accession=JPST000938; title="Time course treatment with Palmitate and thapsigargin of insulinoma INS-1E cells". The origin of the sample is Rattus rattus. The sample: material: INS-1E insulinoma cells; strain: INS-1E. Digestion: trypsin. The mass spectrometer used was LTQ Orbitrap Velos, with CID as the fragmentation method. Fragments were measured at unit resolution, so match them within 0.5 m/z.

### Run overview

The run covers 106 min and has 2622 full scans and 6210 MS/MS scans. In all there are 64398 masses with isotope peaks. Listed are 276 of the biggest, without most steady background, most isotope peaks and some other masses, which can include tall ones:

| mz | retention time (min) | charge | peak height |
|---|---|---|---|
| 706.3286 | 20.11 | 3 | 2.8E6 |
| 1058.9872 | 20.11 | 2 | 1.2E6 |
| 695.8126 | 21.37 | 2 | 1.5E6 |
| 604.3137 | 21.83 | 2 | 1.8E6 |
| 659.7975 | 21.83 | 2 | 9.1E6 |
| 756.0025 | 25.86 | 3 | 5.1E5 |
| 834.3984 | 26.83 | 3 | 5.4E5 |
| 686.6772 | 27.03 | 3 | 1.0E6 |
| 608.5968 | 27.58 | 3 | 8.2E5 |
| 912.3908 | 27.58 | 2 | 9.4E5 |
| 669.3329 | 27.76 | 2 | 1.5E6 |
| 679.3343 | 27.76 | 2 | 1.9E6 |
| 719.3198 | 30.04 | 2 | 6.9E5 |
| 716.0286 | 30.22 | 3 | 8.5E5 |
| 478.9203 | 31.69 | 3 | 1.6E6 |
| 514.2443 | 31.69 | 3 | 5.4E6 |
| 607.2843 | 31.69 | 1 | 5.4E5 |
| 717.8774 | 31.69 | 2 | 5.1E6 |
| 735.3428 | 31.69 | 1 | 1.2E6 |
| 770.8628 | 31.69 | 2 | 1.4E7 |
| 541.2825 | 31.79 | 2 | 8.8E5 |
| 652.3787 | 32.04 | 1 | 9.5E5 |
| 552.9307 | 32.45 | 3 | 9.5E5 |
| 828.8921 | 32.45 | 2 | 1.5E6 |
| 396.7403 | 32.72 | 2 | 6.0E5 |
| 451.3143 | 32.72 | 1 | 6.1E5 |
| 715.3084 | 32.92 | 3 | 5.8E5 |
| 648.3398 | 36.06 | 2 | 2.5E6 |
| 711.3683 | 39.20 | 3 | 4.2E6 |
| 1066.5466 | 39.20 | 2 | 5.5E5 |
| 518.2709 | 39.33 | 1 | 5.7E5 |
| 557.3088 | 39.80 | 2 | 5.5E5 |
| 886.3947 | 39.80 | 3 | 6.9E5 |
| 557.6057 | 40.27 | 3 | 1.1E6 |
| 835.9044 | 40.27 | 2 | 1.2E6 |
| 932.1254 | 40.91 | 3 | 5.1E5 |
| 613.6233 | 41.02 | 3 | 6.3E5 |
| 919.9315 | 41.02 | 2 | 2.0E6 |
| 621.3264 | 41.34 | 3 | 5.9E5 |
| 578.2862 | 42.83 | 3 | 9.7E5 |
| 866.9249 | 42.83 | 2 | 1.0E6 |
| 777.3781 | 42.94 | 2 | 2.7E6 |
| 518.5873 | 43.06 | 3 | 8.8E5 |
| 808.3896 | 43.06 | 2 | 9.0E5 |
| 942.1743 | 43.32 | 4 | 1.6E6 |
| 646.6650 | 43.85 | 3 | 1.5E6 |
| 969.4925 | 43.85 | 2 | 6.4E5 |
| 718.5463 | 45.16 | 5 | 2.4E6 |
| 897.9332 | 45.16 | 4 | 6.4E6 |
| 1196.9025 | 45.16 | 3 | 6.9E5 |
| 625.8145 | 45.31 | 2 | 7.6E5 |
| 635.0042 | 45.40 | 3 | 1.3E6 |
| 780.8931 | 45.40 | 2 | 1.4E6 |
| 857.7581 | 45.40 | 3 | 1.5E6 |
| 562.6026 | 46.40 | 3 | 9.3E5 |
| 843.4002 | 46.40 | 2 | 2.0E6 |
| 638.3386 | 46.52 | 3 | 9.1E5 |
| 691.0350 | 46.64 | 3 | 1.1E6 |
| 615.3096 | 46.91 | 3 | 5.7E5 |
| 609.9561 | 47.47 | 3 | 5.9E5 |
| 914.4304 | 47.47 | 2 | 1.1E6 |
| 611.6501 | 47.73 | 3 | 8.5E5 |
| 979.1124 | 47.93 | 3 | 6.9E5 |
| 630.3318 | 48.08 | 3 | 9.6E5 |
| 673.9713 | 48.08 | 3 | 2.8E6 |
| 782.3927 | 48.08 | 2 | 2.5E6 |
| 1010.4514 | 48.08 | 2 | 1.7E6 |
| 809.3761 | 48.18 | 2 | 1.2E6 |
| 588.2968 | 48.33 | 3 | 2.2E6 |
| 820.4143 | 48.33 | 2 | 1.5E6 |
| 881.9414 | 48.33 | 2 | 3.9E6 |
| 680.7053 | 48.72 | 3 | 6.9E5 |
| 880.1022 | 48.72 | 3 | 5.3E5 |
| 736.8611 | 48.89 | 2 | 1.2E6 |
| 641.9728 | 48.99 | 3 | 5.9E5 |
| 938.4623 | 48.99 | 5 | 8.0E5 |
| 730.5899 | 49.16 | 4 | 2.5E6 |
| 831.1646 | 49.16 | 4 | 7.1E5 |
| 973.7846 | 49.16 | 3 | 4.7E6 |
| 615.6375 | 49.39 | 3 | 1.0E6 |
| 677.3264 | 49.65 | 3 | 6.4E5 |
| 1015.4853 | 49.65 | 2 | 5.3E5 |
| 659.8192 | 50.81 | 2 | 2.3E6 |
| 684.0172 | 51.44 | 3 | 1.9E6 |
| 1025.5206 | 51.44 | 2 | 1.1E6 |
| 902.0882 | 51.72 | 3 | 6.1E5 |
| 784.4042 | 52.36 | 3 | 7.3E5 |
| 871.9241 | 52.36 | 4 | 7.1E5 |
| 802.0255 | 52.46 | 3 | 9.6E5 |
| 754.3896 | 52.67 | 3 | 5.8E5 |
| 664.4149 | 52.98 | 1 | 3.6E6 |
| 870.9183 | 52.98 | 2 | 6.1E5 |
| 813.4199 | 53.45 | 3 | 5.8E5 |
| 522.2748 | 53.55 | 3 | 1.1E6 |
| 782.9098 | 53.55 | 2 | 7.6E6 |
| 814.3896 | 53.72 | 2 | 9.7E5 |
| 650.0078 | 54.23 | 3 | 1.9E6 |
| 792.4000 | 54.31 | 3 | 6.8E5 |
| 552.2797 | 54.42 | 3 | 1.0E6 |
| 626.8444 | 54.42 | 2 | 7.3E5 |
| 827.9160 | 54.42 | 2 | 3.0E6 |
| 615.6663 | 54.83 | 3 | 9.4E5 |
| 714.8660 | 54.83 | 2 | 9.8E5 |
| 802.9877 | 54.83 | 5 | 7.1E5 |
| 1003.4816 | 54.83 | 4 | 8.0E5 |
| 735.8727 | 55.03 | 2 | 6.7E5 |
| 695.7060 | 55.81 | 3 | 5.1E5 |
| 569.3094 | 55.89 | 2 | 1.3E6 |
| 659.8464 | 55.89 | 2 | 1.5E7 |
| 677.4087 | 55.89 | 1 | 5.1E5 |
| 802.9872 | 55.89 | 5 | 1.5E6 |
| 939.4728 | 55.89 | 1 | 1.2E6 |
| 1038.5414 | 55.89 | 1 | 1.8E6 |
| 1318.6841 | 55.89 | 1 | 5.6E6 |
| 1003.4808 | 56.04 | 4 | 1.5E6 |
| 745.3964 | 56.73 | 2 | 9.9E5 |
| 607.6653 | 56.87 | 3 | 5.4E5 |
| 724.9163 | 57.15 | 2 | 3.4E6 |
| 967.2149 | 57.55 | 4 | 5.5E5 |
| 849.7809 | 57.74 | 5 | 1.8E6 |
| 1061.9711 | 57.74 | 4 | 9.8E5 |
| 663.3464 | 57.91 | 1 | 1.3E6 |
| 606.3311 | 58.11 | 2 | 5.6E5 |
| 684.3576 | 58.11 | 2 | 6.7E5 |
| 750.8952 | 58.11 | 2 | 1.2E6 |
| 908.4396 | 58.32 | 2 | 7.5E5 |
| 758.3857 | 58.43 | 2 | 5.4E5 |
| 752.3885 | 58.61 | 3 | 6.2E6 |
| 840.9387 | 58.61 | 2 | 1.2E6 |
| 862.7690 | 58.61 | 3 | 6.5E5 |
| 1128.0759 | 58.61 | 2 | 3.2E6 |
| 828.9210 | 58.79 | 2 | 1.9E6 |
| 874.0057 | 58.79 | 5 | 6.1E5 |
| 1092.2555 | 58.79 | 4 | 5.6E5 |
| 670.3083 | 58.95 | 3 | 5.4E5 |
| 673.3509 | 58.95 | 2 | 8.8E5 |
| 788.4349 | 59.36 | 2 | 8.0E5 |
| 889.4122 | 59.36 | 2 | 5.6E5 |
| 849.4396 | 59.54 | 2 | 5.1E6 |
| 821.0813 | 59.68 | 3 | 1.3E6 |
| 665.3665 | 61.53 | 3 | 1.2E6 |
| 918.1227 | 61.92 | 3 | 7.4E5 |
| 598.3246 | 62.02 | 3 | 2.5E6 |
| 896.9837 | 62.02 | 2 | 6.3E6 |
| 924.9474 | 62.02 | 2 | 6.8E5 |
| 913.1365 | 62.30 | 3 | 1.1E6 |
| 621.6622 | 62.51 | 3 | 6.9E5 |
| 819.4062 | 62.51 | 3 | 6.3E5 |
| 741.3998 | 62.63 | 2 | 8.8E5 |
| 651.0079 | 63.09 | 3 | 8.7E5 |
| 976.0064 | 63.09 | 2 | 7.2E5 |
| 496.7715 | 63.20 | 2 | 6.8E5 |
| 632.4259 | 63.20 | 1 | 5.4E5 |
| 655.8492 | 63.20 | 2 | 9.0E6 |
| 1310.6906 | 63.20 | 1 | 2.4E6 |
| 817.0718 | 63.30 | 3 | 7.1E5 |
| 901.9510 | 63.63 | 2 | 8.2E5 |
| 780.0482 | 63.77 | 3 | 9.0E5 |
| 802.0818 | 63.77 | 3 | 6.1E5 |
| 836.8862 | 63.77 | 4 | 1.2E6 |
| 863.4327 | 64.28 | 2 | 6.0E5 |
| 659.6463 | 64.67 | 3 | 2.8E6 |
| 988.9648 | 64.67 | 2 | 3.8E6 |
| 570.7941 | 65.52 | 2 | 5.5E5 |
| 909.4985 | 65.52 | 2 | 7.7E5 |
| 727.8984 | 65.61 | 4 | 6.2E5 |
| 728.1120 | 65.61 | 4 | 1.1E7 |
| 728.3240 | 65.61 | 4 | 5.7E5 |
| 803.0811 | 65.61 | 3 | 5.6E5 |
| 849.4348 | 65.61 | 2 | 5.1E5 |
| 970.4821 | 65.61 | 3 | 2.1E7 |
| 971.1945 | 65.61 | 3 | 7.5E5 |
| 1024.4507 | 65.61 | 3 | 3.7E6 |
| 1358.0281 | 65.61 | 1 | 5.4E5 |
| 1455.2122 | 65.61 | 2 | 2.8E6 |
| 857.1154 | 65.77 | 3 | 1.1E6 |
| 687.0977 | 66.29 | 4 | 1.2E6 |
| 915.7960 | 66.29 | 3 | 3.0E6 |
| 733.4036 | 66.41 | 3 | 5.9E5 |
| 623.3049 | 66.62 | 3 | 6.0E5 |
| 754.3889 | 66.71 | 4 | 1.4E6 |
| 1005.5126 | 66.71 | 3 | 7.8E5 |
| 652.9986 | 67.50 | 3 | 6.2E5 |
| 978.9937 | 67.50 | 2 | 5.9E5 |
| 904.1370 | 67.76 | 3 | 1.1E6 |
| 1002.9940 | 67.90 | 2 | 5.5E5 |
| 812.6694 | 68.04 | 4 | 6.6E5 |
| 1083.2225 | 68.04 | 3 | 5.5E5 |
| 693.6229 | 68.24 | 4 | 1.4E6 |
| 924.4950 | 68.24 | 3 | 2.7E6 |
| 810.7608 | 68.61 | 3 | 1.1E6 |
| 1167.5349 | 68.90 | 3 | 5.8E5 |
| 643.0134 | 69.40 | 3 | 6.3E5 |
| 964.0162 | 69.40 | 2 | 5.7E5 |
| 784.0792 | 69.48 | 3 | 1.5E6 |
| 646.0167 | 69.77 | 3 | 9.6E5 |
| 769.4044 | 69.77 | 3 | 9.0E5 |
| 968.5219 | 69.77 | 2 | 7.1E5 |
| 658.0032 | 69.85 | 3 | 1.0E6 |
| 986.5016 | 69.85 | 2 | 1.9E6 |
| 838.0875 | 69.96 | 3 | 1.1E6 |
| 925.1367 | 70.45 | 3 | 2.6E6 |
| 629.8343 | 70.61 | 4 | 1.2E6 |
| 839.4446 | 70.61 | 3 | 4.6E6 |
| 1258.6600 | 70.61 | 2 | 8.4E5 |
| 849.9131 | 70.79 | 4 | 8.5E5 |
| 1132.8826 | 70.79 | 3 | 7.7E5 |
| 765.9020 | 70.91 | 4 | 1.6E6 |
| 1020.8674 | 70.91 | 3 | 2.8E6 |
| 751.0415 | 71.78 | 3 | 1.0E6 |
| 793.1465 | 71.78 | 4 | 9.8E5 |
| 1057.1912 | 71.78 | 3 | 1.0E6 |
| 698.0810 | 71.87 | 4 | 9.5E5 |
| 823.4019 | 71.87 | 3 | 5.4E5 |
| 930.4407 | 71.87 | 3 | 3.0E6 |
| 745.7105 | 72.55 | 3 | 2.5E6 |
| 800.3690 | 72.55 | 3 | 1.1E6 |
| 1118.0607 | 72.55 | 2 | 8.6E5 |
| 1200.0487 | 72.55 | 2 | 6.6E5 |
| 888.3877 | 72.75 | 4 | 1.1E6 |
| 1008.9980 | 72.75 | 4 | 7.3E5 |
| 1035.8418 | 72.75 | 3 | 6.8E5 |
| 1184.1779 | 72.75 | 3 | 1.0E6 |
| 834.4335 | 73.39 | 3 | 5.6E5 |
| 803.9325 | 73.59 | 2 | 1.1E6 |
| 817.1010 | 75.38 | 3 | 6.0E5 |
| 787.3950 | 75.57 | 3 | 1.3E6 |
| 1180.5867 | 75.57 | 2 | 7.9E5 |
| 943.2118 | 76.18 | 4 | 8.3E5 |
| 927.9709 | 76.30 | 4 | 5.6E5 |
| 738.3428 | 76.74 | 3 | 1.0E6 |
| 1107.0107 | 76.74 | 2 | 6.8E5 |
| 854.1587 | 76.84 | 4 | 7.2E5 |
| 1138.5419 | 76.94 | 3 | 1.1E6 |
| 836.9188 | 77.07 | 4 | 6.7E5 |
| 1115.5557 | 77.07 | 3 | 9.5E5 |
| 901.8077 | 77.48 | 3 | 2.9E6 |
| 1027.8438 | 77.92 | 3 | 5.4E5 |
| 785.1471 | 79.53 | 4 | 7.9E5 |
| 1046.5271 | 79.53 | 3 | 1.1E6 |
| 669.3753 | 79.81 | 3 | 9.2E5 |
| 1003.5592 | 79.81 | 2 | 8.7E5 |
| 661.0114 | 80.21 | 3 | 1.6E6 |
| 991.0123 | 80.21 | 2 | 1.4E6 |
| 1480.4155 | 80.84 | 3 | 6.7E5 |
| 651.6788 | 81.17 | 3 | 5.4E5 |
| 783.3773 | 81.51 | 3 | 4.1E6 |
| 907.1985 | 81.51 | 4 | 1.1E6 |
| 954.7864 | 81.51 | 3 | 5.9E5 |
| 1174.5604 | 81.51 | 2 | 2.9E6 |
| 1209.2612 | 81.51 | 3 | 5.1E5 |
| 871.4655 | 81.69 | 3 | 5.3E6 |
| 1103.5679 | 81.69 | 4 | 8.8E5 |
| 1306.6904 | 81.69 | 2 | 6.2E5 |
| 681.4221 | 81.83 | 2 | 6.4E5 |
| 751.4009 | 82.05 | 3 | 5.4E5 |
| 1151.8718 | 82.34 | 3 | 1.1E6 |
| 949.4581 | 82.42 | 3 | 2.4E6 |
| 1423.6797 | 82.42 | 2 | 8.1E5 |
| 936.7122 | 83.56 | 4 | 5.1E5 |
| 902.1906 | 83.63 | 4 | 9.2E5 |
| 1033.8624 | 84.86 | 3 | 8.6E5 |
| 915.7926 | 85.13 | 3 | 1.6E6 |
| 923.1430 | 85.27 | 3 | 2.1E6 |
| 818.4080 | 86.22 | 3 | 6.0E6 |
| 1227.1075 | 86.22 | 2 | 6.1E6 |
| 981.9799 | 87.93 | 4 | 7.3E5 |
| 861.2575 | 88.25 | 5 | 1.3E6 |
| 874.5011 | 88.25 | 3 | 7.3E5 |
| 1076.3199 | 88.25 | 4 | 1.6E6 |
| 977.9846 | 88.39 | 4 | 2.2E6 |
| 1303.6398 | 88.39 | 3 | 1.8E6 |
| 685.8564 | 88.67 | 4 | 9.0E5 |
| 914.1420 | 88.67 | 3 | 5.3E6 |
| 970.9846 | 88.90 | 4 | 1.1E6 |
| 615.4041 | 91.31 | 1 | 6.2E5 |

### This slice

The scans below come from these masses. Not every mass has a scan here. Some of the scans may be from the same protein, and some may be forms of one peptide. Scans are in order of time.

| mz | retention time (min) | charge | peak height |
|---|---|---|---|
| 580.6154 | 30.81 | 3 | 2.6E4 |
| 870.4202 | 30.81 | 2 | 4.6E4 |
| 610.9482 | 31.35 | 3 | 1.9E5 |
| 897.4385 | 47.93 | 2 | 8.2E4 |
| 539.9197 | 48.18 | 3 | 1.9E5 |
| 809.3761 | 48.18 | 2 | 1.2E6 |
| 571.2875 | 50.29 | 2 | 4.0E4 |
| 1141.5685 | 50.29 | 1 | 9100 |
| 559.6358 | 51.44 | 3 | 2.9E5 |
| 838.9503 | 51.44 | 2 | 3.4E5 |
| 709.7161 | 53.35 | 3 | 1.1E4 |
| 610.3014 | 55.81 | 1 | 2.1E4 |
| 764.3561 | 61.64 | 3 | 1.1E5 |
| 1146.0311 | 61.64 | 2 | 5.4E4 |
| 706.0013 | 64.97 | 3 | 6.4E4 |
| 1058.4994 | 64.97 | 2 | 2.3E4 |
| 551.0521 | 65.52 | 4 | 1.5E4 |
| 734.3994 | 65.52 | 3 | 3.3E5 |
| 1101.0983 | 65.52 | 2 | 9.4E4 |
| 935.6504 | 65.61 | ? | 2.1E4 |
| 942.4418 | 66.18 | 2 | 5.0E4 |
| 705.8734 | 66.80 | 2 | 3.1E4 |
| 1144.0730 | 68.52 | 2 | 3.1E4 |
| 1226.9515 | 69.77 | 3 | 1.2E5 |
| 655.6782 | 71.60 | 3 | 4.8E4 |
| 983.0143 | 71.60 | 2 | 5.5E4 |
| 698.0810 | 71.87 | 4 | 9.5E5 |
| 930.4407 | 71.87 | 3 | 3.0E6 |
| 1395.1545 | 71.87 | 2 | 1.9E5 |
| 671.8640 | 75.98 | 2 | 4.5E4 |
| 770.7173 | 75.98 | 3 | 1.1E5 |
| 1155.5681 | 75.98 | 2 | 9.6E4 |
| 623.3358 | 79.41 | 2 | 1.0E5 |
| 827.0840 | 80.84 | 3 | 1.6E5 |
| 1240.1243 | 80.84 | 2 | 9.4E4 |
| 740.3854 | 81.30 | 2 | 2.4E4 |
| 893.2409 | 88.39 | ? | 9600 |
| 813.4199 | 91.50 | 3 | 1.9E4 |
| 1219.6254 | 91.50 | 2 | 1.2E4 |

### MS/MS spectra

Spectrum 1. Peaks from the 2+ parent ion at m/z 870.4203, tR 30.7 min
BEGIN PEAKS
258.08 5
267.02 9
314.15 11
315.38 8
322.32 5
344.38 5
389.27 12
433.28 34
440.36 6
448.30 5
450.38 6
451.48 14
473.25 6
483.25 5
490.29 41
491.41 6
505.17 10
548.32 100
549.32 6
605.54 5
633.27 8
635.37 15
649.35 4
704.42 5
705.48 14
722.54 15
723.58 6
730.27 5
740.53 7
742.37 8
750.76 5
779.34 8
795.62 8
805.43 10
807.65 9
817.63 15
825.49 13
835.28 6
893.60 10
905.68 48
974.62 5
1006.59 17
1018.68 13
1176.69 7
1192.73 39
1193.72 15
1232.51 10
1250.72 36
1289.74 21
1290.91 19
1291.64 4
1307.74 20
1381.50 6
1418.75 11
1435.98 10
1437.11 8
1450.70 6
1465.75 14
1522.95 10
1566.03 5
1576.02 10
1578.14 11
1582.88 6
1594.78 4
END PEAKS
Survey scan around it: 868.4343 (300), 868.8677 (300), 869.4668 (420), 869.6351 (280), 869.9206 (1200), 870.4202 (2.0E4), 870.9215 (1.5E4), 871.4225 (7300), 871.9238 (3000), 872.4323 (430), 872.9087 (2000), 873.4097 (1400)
Assigned peaks:
490.29  y4
605.54  y5
905.68  y8
1018.68  y9
1192.73  y11
1307.74  y12
433.28  b1
548.32  b2
635.37  b3
722.54  b4
1006.59  b7
1250.72  b9
1566.03  b12
344.38  y3-17
473.25  y4-17
1289.74  y12-18
704.42  b4-18
705.48  b4-17
817.63  b5-18
1232.51  b9-18
807.65  a5
491.41  y4 isotope
549.32  b2 isotope
723.58  b4 isotope
1193.72  y11 isotope
1290.91  y12-18 isotope
Top candidate: (+304.21)-QDSSIGNEDESVR
Est. probability: 99%

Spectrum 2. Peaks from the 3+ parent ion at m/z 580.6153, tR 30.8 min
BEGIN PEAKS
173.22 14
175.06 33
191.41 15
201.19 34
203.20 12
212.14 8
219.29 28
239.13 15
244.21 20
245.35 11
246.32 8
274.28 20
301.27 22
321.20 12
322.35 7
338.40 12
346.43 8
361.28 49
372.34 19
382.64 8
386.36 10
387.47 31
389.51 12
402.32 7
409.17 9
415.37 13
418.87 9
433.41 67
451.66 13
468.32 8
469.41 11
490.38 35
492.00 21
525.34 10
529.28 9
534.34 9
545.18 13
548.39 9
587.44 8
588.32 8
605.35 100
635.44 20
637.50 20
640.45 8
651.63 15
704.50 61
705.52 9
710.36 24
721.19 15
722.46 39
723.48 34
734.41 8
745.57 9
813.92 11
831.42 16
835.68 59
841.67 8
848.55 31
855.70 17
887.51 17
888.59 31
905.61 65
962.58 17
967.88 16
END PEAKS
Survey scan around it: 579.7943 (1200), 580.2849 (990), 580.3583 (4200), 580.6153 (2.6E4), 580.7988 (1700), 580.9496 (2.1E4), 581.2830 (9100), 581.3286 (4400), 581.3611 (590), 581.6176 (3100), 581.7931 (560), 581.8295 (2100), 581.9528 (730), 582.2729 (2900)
The same neutral mass as scan 1, at another charge and at about the same time. The peaks in common include scan 1's b1, b2, b3, b4, y4, y5 and y8.
Assigned peaks:
175.06  y1
274.28  y2
361.28  y3
490.38  y4
605.35  y5
734.41  y6
848.55  y7
905.61  y8
433.41  b1
548.39  b2
635.44  b3
722.46  b4
835.68  b5
831.42  y7-17
887.51  y8-18
704.50  b4-18
705.52  b4-18 isotope
Top candidate: (+304.21)-QDSSIGNEDESVR
Est. probability: 99%

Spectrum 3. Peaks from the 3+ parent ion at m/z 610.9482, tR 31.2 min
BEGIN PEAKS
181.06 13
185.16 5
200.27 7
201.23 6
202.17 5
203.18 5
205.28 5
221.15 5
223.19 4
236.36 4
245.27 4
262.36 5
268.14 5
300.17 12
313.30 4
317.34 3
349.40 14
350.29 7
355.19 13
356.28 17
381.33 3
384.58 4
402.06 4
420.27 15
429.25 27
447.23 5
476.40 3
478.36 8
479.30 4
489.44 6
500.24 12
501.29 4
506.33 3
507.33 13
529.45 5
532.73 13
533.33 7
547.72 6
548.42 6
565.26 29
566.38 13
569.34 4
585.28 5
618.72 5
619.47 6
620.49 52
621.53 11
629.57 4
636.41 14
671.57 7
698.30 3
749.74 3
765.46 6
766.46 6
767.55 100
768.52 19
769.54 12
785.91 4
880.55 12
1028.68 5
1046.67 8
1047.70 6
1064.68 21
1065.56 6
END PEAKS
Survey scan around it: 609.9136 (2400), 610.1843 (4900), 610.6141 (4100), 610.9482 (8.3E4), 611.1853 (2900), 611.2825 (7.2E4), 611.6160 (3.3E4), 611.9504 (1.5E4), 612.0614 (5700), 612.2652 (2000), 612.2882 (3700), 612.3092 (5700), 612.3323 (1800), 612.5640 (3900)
Assigned peaks:
262.36  y2
349.40  y3
478.36  y4
565.26  y5
636.41  y6
765.46  y7
880.55  y8
1064.68  y10
532.73  y10^2
420.27  b1
507.33  b2
620.49  b3
767.55  b4
489.44  b2-18
566.38  y5 isotope
621.53  b3 isotope
768.52  b4 isotope
1065.56  y10 isotope
Top candidate: (+304.21)-DSLM(+15.99)PSDEASESSR
Est. probability: 99%

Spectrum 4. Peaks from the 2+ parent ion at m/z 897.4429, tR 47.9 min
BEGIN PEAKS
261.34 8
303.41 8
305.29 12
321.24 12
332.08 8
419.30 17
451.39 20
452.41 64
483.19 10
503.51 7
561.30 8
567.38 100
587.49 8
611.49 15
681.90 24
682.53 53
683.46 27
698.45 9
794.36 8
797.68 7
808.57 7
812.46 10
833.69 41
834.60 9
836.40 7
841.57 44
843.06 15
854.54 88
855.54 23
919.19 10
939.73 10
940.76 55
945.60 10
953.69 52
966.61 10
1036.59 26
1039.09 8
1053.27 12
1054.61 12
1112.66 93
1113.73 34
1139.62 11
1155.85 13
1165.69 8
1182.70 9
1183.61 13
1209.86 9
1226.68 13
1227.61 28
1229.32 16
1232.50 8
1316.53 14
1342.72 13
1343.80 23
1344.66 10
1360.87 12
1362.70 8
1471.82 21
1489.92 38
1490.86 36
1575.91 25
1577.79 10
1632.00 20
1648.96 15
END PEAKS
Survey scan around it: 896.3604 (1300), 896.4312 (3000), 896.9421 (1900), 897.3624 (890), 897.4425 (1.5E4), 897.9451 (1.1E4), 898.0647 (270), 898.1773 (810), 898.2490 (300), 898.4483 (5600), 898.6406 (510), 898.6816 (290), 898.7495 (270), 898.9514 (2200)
Assigned peaks:
451.39  y1
611.49  y2
841.57  y4
940.76  y5
1112.66  y7
1227.61  y8
1342.72  y9
452.41  b1
567.38  b2
682.53  b3
854.54  b5
953.69  b6
1054.61  b7
1183.61  b8
1343.80  b9
836.40  b5-18
1036.59  b7-18
1165.69  b8-18
683.46  b3 isotope
855.54  b5 isotope
1113.73  y7 isotope
1344.66  b9 isotope
Top candidate: (+304.21)-FDDGDVTEC(+57.02)K(+304.21)
Est. probability: 99%

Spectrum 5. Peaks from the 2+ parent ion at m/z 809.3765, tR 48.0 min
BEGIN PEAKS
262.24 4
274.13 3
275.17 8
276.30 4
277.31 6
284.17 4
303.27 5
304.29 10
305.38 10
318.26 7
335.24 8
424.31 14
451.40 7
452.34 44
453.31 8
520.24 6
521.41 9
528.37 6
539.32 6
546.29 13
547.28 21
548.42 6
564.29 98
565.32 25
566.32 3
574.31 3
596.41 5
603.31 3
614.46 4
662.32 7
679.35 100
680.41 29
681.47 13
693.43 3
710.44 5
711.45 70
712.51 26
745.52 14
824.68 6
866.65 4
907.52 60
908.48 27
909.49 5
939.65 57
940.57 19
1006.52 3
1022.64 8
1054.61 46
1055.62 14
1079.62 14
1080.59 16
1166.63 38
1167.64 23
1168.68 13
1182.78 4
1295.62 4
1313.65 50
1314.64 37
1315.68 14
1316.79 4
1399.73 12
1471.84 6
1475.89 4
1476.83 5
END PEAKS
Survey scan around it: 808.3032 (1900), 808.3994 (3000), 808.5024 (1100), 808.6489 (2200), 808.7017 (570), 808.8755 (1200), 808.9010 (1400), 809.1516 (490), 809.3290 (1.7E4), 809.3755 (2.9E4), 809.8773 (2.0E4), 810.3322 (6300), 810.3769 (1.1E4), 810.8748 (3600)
Assigned peaks:
335.24  y2
564.29  y4
679.35  y5
907.52  y7
1022.64  y8
1079.62  y9
1166.63  y10
452.34  b1
539.32  b2
596.41  b3
711.45  b4
824.68  b5
939.65  b6
1054.61  b7
1182.78  b8
318.26  y2-17
546.29  y4-18
547.28  y4-17
662.32  y5-17
521.41  b2-18
693.43  b4-18
424.31  a1
453.31  b1 isotope
548.42  y4-17 isotope
565.32  y4 isotope
680.41  y5 isotope
712.51  b4 isotope
908.48  y7 isotope
940.57  b6 isotope
1055.62  b7 isotope
1167.64  y10 isotope
Top candidate: (+304.21)-FSGDLDDQTC(+57.02)R
Est. probability: 99%

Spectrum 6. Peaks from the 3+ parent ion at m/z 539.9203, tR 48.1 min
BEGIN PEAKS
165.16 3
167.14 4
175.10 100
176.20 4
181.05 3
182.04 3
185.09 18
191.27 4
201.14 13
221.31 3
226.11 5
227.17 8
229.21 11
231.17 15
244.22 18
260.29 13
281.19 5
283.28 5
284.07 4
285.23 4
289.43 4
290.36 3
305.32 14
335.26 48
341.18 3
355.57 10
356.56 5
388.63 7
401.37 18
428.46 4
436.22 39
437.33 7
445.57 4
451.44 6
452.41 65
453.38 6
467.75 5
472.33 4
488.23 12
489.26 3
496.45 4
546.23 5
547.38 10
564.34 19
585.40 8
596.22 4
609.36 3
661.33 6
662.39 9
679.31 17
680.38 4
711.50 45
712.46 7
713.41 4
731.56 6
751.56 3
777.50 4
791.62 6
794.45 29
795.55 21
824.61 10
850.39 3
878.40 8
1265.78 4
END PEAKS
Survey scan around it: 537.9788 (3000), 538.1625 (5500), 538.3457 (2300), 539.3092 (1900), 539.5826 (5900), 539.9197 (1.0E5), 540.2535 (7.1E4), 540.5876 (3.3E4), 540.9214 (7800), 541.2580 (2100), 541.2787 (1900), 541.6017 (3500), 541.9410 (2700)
Same neutral mass as scan 5, in a different charge state and at about the same time. The peaks in common include scan 5's b1, b4, b5, y2, y4 and y5.
Assigned peaks:
175.10  y1
335.26  y2
436.22  y3
564.34  y4
679.31  y5
794.45  y6
452.41  b1
711.50  b4
824.61  b5
547.38  y4-17
661.33  y5-18
662.39  y5-17
1265.78  b9-18
437.33  y3 isotope
453.38  b1 isotope
680.38  y5 isotope
712.46  b4 isotope
Top candidate: (+304.21)-FSGDLDDQTC(+57.02)R
Est. probability: 99%

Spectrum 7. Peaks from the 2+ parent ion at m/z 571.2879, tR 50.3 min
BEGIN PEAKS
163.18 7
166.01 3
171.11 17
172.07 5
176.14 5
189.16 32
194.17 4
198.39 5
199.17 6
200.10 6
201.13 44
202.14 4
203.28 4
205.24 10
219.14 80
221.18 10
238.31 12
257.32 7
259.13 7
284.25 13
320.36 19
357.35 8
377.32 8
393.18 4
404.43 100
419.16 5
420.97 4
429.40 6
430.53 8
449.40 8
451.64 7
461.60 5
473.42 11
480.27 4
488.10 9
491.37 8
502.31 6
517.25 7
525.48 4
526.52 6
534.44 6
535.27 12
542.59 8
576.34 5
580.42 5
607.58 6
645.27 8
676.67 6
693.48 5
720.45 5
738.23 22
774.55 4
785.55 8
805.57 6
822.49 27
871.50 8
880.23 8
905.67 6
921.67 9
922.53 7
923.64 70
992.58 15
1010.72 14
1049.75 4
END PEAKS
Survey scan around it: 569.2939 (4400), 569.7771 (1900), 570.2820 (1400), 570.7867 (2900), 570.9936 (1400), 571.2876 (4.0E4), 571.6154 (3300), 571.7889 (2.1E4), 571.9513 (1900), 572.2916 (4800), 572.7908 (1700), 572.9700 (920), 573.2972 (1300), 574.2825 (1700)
Assigned peaks:
219.14  y2
320.36  y3
449.40  y4
404.43  b1
693.48  b3
822.49  b4
923.64  b5
1010.72  b6
720.45  y6-18
905.67  b5-18
992.58  b6-18
Top candidate: (+304.21)-VC(+57.02)EETSL
Est. probability: 95%

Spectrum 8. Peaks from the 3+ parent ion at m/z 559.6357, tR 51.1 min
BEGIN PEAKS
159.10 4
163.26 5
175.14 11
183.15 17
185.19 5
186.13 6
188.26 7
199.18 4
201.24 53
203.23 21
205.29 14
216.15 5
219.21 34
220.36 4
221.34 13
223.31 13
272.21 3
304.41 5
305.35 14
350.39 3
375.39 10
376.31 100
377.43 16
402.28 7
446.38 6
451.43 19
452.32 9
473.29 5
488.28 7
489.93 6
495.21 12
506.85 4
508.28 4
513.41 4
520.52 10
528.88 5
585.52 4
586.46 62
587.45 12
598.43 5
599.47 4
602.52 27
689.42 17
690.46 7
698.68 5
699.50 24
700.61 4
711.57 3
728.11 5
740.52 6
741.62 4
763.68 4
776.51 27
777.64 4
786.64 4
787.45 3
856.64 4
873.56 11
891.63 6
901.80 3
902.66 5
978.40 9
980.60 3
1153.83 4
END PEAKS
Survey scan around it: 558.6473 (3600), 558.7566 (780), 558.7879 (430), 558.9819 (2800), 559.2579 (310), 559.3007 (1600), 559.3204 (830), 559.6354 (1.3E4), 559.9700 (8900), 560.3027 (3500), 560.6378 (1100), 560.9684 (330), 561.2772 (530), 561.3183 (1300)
Assigned peaks:
175.14  y1
446.38  y4
602.52  y5
699.50  y6
350.39  y6^2
873.56  y8
586.46  y11^2
891.63  b6
978.40  b7
489.93  b7^2
488.28  b2-18
776.51  a5
700.61  y6 isotope
Top candidate: (+304.21)-NSSPNSSPRTLGR
Est. probability: 99%

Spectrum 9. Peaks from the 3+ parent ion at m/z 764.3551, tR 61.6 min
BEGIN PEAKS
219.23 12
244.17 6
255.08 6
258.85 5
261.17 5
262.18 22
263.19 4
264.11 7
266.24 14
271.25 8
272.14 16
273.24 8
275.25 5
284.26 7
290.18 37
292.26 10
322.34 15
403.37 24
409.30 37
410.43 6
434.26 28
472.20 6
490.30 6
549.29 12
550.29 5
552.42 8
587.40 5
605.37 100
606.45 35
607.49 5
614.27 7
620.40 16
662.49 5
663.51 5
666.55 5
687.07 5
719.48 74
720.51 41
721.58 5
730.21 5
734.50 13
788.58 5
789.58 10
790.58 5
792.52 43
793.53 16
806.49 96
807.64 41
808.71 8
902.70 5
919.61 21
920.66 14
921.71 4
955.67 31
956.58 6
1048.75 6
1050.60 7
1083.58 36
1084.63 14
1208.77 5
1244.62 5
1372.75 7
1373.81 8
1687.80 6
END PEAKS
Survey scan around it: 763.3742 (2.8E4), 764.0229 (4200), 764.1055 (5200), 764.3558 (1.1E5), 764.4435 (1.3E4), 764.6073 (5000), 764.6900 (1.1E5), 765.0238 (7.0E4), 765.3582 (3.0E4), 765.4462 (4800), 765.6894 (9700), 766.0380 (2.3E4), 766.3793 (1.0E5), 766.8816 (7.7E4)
Assigned peaks:
322.34  y2
409.30  y3
605.37  y5
719.48  y6
806.49  y7
919.61  y8
1048.75  y9
1208.77  y10
434.26  b1
549.29  b2
275.25  b2^2
620.40  b3
792.52  b5
955.67  b6
1083.58  b7
1372.75  b9
687.07  b9^2
490.30  y4-18
587.40  y5-18
788.58  y7-18
734.50  b10-18^2
410.43  y3 isotope
550.29  b2 isotope
606.45  y5 isotope
720.51  y6 isotope
793.53  b5 isotope
807.64  y7 isotope
920.66  y8 isotope
956.58  b6 isotope
1084.63  b7 isotope
Top candidate: (+304.21)-EDAGDYQC(+57.02)EISNPVSFR
Est. probability: 99%

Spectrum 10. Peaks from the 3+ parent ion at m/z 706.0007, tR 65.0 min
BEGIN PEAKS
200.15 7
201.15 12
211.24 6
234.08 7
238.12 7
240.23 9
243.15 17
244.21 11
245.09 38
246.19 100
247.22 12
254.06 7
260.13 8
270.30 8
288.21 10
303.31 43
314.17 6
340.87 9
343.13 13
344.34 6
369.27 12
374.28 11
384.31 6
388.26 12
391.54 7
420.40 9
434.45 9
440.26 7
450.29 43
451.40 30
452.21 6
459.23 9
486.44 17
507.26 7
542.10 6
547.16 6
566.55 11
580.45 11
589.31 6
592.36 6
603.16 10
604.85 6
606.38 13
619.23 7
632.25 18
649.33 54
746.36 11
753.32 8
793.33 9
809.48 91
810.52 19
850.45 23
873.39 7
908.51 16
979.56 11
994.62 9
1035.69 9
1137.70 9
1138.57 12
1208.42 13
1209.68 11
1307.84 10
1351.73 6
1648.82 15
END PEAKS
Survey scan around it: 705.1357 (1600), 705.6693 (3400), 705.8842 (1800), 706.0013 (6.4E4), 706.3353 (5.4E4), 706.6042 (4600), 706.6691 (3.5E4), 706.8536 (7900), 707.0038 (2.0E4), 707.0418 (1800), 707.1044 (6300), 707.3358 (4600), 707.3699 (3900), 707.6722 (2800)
Assigned peaks:
246.19  y2
303.31  y3
450.29  y4
649.33  y6
809.48  y7
908.51  y8
979.56  y9
420.40  b1
507.26  b2
606.38  b3
850.45  b5
1137.70  b8
604.85  b9^2
589.31  b3-17
1648.82  b13-18
810.52  y7 isotope
Top candidate: (+304.21)-DSVDESEAAVC(+57.02)QAFGAR
Est. probability: 99%

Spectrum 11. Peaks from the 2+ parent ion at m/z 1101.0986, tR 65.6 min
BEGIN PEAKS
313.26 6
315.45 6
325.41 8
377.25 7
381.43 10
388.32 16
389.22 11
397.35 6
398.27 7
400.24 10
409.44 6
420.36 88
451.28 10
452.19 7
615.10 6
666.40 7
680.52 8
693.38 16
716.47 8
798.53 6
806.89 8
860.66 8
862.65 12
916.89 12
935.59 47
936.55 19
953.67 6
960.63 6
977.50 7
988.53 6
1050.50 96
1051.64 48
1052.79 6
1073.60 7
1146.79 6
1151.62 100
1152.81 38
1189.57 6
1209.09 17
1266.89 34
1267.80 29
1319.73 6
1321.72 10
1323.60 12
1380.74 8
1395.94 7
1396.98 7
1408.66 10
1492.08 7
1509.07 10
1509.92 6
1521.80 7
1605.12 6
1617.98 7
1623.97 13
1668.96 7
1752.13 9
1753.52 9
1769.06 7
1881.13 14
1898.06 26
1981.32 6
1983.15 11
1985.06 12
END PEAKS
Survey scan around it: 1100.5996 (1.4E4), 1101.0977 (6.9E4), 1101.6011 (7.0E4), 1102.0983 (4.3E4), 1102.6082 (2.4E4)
Assigned peaks:
451.28  y1
680.52  y3
1151.62  y8
1266.89  y9
1395.94  y10
1509.07  y11
1668.96  y12
420.36  b1
693.38  b3
935.59  b5
1050.50  b6
1321.72  b9
1408.66  b10
1521.80  b11
862.65  y5-18
1380.74  a10
936.55  b5 isotope
1051.64  b6 isotope
1152.81  y8 isotope
1267.80  y9 isotope
1396.98  y10 isotope
1509.92  y11 isotope
Top candidate: (+304.21)-DLC(+57.02)LEN(+0.98)GTLSLTQK(+304.21)
Est. probability: 99%

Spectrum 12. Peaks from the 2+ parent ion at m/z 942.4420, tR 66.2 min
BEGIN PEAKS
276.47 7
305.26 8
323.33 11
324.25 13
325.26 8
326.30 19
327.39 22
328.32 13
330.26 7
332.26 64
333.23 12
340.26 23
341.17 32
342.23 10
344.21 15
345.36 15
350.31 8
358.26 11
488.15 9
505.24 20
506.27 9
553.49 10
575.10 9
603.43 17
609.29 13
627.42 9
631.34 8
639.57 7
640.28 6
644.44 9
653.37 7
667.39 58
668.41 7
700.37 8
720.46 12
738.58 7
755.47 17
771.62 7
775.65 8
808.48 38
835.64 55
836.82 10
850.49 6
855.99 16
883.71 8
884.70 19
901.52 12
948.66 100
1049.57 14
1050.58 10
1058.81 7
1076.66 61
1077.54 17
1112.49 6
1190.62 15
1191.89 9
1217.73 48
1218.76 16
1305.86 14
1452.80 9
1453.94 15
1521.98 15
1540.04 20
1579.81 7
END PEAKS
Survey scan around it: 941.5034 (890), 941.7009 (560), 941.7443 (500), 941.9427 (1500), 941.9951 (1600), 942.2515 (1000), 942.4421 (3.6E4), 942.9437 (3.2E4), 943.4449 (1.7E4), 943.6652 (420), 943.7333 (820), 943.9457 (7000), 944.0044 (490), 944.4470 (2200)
Assigned peaks:
345.36  y2
808.48  y6
1049.57  y8
1217.73  y10
553.49  b2
667.39  b3
835.64  b5
948.66  b6
1076.66  b7
1190.62  b8
1305.86  b9
1452.80  b10
1540.04  b11
327.39  y2-18
1058.81  b7-18
1521.98  b11-18
639.57  a3
668.41  b3 isotope
836.82  b5 isotope
1050.58  y8 isotope
1077.54  b7 isotope
1218.76  y10 isotope
Top candidate: (+304.21)-M(+15.99)TNPAIQNDFSYY
Est. probability: 99%

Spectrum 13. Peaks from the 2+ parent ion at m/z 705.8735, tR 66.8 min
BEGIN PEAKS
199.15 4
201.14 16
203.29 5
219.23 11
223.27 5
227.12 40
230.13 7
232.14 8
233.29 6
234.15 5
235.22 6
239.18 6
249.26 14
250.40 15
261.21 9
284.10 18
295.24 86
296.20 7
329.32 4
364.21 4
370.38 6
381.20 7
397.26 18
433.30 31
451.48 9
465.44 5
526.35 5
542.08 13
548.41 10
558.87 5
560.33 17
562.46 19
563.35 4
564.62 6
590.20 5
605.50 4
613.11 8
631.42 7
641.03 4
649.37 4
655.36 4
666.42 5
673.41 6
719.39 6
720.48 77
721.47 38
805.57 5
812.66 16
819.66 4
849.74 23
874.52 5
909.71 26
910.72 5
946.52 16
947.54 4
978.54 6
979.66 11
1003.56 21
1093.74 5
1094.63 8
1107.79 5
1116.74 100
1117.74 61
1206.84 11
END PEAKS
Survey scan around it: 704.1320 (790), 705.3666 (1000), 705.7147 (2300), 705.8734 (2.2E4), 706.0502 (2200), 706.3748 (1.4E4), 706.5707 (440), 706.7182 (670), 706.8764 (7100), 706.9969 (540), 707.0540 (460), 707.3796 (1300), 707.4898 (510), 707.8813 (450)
Assigned peaks:
295.24  y2
465.44  y4
978.54  y9
433.30  b1
562.46  b2
720.48  b4
946.52  b6
1003.56  b7
1116.74  b8
673.41  y6-18
563.35  b2 isotope
721.47  b4 isotope
947.54  b6 isotope
1117.74  b8 isotope
Top candidate: (+304.21)-QEGTPEGLYL
Est. probability: 98%

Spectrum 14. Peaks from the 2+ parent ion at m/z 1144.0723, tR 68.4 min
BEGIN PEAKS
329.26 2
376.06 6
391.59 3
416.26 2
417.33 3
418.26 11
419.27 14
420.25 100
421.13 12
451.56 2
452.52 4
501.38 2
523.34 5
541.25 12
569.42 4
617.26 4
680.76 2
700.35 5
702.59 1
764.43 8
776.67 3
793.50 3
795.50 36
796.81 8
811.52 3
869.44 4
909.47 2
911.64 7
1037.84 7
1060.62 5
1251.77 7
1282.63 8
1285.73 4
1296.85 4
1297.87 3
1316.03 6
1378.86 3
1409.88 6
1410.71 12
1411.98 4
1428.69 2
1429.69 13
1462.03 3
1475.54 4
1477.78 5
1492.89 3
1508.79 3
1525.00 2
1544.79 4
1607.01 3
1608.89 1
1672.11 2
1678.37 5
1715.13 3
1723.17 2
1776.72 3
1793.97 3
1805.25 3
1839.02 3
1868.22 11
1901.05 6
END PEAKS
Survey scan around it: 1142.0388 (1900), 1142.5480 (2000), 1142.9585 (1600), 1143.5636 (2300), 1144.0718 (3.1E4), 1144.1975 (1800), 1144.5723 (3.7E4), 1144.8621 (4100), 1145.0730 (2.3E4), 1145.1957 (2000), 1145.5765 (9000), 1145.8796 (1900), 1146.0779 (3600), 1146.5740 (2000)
Assigned peaks:
418.26  y3
617.26  y5
764.43  y6
1378.86  y11
1492.89  y12
1868.22  y15
420.25  b1
795.50  b4
909.47  b5
1037.84  b6
1410.71  b9
421.13  b1 isotope
Top candidate: (+304.21)-DFIDNQM(+15.99)LLLM(+15.99)AQQDR
Est. probability: 99%

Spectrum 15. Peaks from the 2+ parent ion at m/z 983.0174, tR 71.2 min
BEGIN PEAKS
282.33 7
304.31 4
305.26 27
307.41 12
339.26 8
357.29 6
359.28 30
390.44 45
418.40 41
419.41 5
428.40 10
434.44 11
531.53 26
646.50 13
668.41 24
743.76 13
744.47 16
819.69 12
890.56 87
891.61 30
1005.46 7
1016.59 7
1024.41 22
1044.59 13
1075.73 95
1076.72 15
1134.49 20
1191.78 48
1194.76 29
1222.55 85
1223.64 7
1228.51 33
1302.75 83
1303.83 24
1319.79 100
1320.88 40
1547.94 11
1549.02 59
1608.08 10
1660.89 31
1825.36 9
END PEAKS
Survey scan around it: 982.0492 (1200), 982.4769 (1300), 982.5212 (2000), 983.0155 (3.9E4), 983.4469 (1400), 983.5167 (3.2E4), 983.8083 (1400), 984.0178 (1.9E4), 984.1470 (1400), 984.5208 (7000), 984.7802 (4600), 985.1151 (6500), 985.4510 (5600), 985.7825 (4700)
Assigned peaks:
359.28  y3
743.76  y7
890.56  y8
1005.46  y9
1134.49  y10
1191.78  y11
1547.94  y14
418.40  b1
531.53  b2
1075.73  b7
1222.55  b8
390.44  a1
1194.76  a8
646.50  b3 or y6
1302.75  b9-17 or y12-17
1319.79  y12 or b9
419.41  b1 isotope
891.61  y8 isotope
1076.72  b7 isotope
1223.64  b8 isotope
Top candidate: (+304.21)-ILDQGEDFPASELAR
Est. probability: 99%

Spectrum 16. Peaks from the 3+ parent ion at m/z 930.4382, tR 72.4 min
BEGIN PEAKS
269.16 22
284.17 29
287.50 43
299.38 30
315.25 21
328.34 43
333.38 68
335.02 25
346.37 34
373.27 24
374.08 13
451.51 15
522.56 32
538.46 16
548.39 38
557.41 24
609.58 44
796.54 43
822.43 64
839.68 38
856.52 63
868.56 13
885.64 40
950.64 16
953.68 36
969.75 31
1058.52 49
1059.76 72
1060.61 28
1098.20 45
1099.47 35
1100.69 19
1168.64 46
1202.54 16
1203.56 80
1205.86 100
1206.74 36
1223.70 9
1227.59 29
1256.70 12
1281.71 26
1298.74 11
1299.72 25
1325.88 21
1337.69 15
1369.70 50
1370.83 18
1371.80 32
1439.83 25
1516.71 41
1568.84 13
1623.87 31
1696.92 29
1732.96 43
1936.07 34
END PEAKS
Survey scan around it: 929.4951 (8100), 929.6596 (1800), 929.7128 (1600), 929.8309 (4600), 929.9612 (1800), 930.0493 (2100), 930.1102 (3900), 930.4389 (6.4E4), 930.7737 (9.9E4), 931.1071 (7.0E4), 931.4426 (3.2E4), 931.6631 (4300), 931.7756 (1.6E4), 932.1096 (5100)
Assigned peaks:
451.51  y1
522.56  y2
609.58  y3
856.52  y5
1058.52  y7
1205.86  y8
822.43  b5
969.75  b6
1298.74  b9
1369.70  b10
1206.74  y8 isotope
1370.83  b10 isotope
Top candidate: (+304.21)-SGEEDFESLASQFSDC(+57.02)SSAK(+304.21)
Est. probability: 99%

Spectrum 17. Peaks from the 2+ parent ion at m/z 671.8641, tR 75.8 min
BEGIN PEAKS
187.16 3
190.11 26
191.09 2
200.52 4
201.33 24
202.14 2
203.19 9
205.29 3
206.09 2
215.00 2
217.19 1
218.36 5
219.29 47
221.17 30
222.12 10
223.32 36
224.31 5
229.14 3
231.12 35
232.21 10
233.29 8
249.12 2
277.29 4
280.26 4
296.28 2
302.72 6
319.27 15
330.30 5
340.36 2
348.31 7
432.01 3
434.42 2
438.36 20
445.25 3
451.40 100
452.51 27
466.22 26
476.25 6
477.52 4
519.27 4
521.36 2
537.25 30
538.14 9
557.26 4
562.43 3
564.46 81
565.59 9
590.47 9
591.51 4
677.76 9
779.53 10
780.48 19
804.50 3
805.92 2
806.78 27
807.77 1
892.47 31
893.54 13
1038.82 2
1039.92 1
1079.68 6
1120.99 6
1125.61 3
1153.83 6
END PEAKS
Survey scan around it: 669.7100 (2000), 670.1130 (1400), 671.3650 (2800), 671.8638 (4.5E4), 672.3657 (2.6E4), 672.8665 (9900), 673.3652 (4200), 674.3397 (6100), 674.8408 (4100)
Assigned peaks:
451.40  y1
564.46  y2
806.78  y4
1153.83  y7
190.11  b1
319.27  b2
466.22  b3
537.25  b4
779.53  b6
892.47  b7
519.27  b4-18
438.36  a3
452.51  y1 isotope
538.14  b4 isotope
565.59  y2 isotope
807.77  y4 isotope
893.54  b7 isotope
Top candidate: (+42.01)-M(+15.99)EFAELIK(+304.21)
Est. probability: 99%

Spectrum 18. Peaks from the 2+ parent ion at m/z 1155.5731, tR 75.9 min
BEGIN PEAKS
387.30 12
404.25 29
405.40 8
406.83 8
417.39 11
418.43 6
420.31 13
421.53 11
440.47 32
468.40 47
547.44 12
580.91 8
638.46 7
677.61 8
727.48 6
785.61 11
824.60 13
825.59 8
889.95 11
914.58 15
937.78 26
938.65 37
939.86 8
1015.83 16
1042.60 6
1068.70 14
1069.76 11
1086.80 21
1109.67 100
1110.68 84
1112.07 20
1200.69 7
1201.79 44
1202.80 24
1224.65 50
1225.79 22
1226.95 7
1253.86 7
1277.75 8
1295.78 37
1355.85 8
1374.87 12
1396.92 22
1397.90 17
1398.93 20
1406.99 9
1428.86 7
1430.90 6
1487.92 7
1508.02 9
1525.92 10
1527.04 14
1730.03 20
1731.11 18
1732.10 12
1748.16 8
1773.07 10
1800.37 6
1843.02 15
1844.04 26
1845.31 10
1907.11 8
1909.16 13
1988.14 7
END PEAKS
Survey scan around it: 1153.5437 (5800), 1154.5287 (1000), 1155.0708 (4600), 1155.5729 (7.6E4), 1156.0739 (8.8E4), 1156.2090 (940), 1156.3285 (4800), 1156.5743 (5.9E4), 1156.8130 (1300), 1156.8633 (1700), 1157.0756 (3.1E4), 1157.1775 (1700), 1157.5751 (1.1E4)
Assigned peaks:
404.25  y3
677.61  y5
824.60  y6
937.78  y7
1109.67  y9
1224.65  y10
1295.78  y11
1396.92  y12
1525.92  y13
1843.02  y16
468.40  b1
638.46  b3
785.61  b4
914.58  b5
1015.83  b6
1086.80  b7
1201.79  b8
1907.11  b14
387.30  y3-17
547.44  y4-17
1277.75  y11-18
1068.70  b7-18
1355.85  b10-18
440.47  a1
1730.03  y15 or b13-17
405.40  y3 isotope
825.59  y6 isotope
1069.76  b7-18 isotope
1110.68  y9 isotope
1202.80  b8 isotope
1225.79  y10 isotope
1397.90  y12 isotope
Top candidate: (+304.21)-YIGFETAN(+0.98)GDIFIC(+57.02)TQR
Est. probability: 95%

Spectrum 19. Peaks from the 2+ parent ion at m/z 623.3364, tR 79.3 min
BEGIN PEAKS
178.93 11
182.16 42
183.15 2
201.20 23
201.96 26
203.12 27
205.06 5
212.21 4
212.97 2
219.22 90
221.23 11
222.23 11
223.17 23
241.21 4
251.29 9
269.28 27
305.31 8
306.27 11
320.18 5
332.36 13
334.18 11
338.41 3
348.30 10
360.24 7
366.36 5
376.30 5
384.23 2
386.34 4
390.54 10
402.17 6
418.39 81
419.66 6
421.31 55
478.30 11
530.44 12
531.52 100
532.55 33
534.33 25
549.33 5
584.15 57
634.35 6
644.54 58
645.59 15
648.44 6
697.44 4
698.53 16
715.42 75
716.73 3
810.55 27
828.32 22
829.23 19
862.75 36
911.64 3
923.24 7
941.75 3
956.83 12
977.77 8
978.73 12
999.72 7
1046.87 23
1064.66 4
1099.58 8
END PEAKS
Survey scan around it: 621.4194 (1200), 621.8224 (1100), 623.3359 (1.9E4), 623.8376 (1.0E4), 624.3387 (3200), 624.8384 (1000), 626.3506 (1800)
Assigned peaks: -
Top candidate: unknown

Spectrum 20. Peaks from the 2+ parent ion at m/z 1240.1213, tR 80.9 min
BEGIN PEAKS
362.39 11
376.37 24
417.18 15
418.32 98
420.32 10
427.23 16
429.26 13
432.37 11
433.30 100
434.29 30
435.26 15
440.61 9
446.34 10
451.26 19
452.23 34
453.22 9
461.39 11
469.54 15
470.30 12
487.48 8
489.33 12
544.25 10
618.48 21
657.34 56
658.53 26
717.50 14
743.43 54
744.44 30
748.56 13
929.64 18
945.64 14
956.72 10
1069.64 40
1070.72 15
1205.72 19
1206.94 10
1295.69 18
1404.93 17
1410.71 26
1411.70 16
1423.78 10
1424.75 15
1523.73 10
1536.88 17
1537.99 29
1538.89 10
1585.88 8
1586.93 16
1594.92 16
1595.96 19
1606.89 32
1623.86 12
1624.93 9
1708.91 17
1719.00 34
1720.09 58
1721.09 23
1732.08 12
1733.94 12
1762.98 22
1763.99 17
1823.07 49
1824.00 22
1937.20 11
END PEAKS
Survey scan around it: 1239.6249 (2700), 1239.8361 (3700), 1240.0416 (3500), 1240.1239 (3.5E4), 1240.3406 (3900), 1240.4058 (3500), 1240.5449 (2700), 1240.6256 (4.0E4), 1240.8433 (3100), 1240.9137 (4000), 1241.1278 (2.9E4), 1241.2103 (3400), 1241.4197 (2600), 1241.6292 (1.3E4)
Assigned peaks:
418.32  y4
743.43  y7
1762.98  y15
489.33  b2
618.48  b3
717.50  b4
1205.72  b8
1423.78  b9
1536.88  b10
1623.86  b11
929.64  b6-18
1719.00  b12-18
461.39  a2
744.44  y7 isotope
1624.93  b11 isotope
1763.99  y15 isotope
Top candidate: (+304.21)-LAEVTEEEW(+31.99)LSIPEVGDAR
Est. probability: 90%

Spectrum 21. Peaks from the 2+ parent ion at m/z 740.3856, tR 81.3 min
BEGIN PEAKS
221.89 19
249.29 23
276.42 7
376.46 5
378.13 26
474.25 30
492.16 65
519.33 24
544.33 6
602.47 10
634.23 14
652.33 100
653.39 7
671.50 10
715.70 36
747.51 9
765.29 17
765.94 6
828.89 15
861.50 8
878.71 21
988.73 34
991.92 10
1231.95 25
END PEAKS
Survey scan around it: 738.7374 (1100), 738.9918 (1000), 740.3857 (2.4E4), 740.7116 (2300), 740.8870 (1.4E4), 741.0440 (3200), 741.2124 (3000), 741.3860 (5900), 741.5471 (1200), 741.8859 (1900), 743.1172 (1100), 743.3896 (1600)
Assigned peaks:
249.29  y2
378.13  y3
492.16  y5
652.33  y6
765.29  y7
878.71  y8
991.92  y9
376.46  b1
602.47  b3
715.70  b4
828.89  b5
988.73  b6
1231.95  b9
634.23  y6-18
747.51  y7-18
861.50  y8-17
653.39  y6 isotope
Top candidate: (+304.21)-ALLLLC(+57.02)GGEDD
Est. probability: 99%

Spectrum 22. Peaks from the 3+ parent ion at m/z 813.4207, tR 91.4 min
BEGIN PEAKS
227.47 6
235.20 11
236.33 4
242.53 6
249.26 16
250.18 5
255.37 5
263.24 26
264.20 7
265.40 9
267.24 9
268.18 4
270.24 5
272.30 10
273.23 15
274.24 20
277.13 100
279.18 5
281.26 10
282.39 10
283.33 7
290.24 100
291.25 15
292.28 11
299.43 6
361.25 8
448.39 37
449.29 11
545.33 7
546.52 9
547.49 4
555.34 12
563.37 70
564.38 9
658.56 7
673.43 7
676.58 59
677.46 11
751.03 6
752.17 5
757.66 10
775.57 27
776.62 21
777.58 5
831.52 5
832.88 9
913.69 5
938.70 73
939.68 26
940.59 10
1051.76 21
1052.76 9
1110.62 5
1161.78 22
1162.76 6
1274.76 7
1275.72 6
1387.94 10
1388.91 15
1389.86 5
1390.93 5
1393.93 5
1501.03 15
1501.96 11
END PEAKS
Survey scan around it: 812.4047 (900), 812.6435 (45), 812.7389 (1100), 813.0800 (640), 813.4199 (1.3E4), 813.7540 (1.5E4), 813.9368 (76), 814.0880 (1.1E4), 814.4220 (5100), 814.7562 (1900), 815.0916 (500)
Assigned peaks:
290.24  y2
361.25  y3
448.39  y4
563.37  y5
676.58  y6
775.57  y7
1051.76  y9
555.34  b2
831.52  b4
1161.78  b7
1274.76  b8
1387.94  b9
1501.03  b10
751.03  b10^2
832.88  b11^2
272.30  y2-18
273.23  y2-17
545.33  y5-18
546.52  y5-17
658.56  y6-18
757.66  y7-18
938.70  y8 or b13^2
449.29  y4 isotope
547.49  y5-17 isotope
564.38  y5 isotope
677.46  y6 isotope
1052.76  y9 isotope
1162.76  b7 isotope
1275.72  b8 isotope
1501.96  b10 isotope
Top candidate: (+304.21)-SYFENTDILIYVIDSADR
Est. probability: 99%

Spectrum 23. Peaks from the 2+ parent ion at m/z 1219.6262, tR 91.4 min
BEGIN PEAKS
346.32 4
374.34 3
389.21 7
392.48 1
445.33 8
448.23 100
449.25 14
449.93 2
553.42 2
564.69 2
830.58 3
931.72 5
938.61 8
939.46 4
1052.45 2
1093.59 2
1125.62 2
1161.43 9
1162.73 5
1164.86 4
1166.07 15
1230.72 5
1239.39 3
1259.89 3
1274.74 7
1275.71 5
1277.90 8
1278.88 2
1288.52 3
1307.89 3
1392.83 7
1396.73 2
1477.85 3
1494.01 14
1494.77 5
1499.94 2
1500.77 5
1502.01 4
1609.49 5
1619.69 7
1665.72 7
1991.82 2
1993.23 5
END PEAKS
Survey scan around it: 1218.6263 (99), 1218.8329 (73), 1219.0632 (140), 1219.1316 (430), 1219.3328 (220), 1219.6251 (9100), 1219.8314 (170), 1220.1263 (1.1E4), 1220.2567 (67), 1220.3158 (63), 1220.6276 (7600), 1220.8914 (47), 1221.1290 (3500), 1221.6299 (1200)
The same neutral mass as scan 22, in a different charge state and at about the same time. Shared peaks include scan 22's b7, b8, b10 and y4.
Assigned peaks:
448.23  y4
938.61  y8
1164.86  y10
1277.90  y11
1392.83  y12
1494.01  y13
392.48  b1
1161.43  b7
1274.74  b8
1500.77  b10
1259.89  y11-18
449.25  y4 isotope
939.46  y8 isotope
1275.71  b8 isotope
1278.88  y11 isotope
Top candidate: (+304.21)-SYFENTDILIYVIDSADR
Est. probability: 90%

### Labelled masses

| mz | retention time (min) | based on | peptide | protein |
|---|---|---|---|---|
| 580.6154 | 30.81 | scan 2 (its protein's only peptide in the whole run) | (+304.21)-QDSSIGNEDESVR | Gemin5 (rests on one peptide) |
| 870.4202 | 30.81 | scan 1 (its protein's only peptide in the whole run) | (+304.21)-QDSSIGNEDESVR | Gemin5 (rests on one peptide) |
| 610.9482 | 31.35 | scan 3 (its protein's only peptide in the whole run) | (+304.21)-DSLM(+15.99)PSDEASESSR | Cacnb3 (rests on one peptide) |
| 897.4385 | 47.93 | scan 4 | (+304.21)-FDDGDVTEC(+57.02)K(+304.21) | Usp9x |
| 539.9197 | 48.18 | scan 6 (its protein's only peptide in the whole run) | (+304.21)-FSGDLDDQTC(+57.02)R | Ssb (rests on one peptide) |
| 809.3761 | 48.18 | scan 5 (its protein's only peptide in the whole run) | (+304.21)-FSGDLDDQTC(+57.02)R | Ssb (rests on one peptide) |
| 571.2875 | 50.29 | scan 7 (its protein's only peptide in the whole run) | (+304.21)-VC(+57.02)EETSL | Otulin (rests on one peptide) |
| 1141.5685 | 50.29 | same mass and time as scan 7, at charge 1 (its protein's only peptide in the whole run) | (+304.21)-VC(+57.02)EETSL | Otulin (rests on one peptide) |
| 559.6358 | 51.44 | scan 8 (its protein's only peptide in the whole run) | (+304.21)-NSSPNSSPRTLGR | Usp32 (rests on one peptide) |
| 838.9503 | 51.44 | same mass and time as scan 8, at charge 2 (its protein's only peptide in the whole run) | (+304.21)-NSSPNSSPRTLGR | Usp32 (rests on one peptide) |
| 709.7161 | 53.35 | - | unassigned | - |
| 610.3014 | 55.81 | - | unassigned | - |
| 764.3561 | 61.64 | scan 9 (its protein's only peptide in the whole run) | (+304.21)-EDAGDYQC(+57.02)EISNPVSFR | Ceacam1 (rests on one peptide) |
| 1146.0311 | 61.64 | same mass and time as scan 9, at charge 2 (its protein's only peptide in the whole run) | (+304.21)-EDAGDYQC(+57.02)EISNPVSFR | Ceacam1 (rests on one peptide) |
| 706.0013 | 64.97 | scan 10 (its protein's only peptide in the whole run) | (+304.21)-DSVDESEAAVC(+57.02)QAFGAR | Lzts2 (rests on one peptide) |
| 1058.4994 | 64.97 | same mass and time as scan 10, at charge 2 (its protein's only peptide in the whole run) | (+304.21)-DSVDESEAAVC(+57.02)QAFGAR | Lzts2 (rests on one peptide) |
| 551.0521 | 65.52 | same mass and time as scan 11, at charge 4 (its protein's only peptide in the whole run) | (+304.21)-DLC(+57.02)LEN(+0.98)GTLSLTQK(+304.21) | Dnmt1 (rests on one peptide) |
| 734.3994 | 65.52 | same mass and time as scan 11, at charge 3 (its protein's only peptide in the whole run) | (+304.21)-DLC(+57.02)LEN(+0.98)GTLSLTQK(+304.21) | Dnmt1 (rests on one peptide) |
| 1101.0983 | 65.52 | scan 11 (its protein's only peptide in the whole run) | (+304.21)-DLC(+57.02)LEN(+0.98)GTLSLTQK(+304.21) | Dnmt1 (rests on one peptide) |
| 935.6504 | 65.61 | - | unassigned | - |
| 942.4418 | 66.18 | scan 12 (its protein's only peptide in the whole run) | (+304.21)-M(+15.99)TNPAIQNDFSYY | Cyrib (rests on one peptide) |
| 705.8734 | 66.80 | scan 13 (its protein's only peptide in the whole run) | (+304.21)-QEGTPEGLYL | Psmc1 (rests on one peptide) |
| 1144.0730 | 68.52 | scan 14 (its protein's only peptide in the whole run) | (+304.21)-DFIDNQM(+15.99)LLLM(+15.99)AQQDR | Ssh3 (rests on one peptide) |
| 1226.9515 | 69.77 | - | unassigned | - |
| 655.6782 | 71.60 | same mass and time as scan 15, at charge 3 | (+304.21)-ILDQGEDFPASELAR | Erp29 |
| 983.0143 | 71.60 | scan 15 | (+304.21)-ILDQGEDFPASELAR | Erp29 |
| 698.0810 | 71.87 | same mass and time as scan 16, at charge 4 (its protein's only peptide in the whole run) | (+304.21)-SGEEDFESLASQFSDC(+57.02)SSAK(+304.21) | Pin1 (rests on one peptide) |
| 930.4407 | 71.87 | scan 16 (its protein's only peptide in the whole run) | (+304.21)-SGEEDFESLASQFSDC(+57.02)SSAK(+304.21) | Pin1 (rests on one peptide) |
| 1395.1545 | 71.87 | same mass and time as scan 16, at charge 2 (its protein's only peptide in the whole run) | (+304.21)-SGEEDFESLASQFSDC(+57.02)SSAK(+304.21) | Pin1 (rests on one peptide) |
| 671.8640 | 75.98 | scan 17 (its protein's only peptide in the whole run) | (+42.01)-M(+15.99)EFAELIK(+304.21) | Mtmr9 (rests on one peptide) |
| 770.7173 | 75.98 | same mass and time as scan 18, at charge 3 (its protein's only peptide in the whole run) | (+304.21)-YIGFETAN(+0.98)GDIFIC(+57.02)TQR | Lars1 (rests on one peptide) |
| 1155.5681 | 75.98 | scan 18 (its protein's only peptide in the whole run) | (+304.21)-YIGFETAN(+0.98)GDIFIC(+57.02)TQR | Lars1 (rests on one peptide) |
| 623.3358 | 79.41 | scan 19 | unassigned | - |
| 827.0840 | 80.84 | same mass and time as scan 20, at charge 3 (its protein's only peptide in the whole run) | (+304.21)-LAEVTEEEW(+31.99)LSIPEVGDAR | Prpf6 (rests on one peptide) |
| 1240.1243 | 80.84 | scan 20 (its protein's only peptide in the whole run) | (+304.21)-LAEVTEEEW(+31.99)LSIPEVGDAR | Prpf6 (rests on one peptide) |
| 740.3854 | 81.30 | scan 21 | (+304.21)-ALLLLC(+57.02)GGEDD | Anxa5 |
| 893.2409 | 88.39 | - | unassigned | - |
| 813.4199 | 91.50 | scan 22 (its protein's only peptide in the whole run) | (+304.21)-SYFENTDILIYVIDSADR | Arl3 (rests on one peptide) |
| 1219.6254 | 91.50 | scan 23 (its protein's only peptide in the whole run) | (+304.21)-SYFENTDILIYVIDSADR | Arl3 (rests on one peptide) |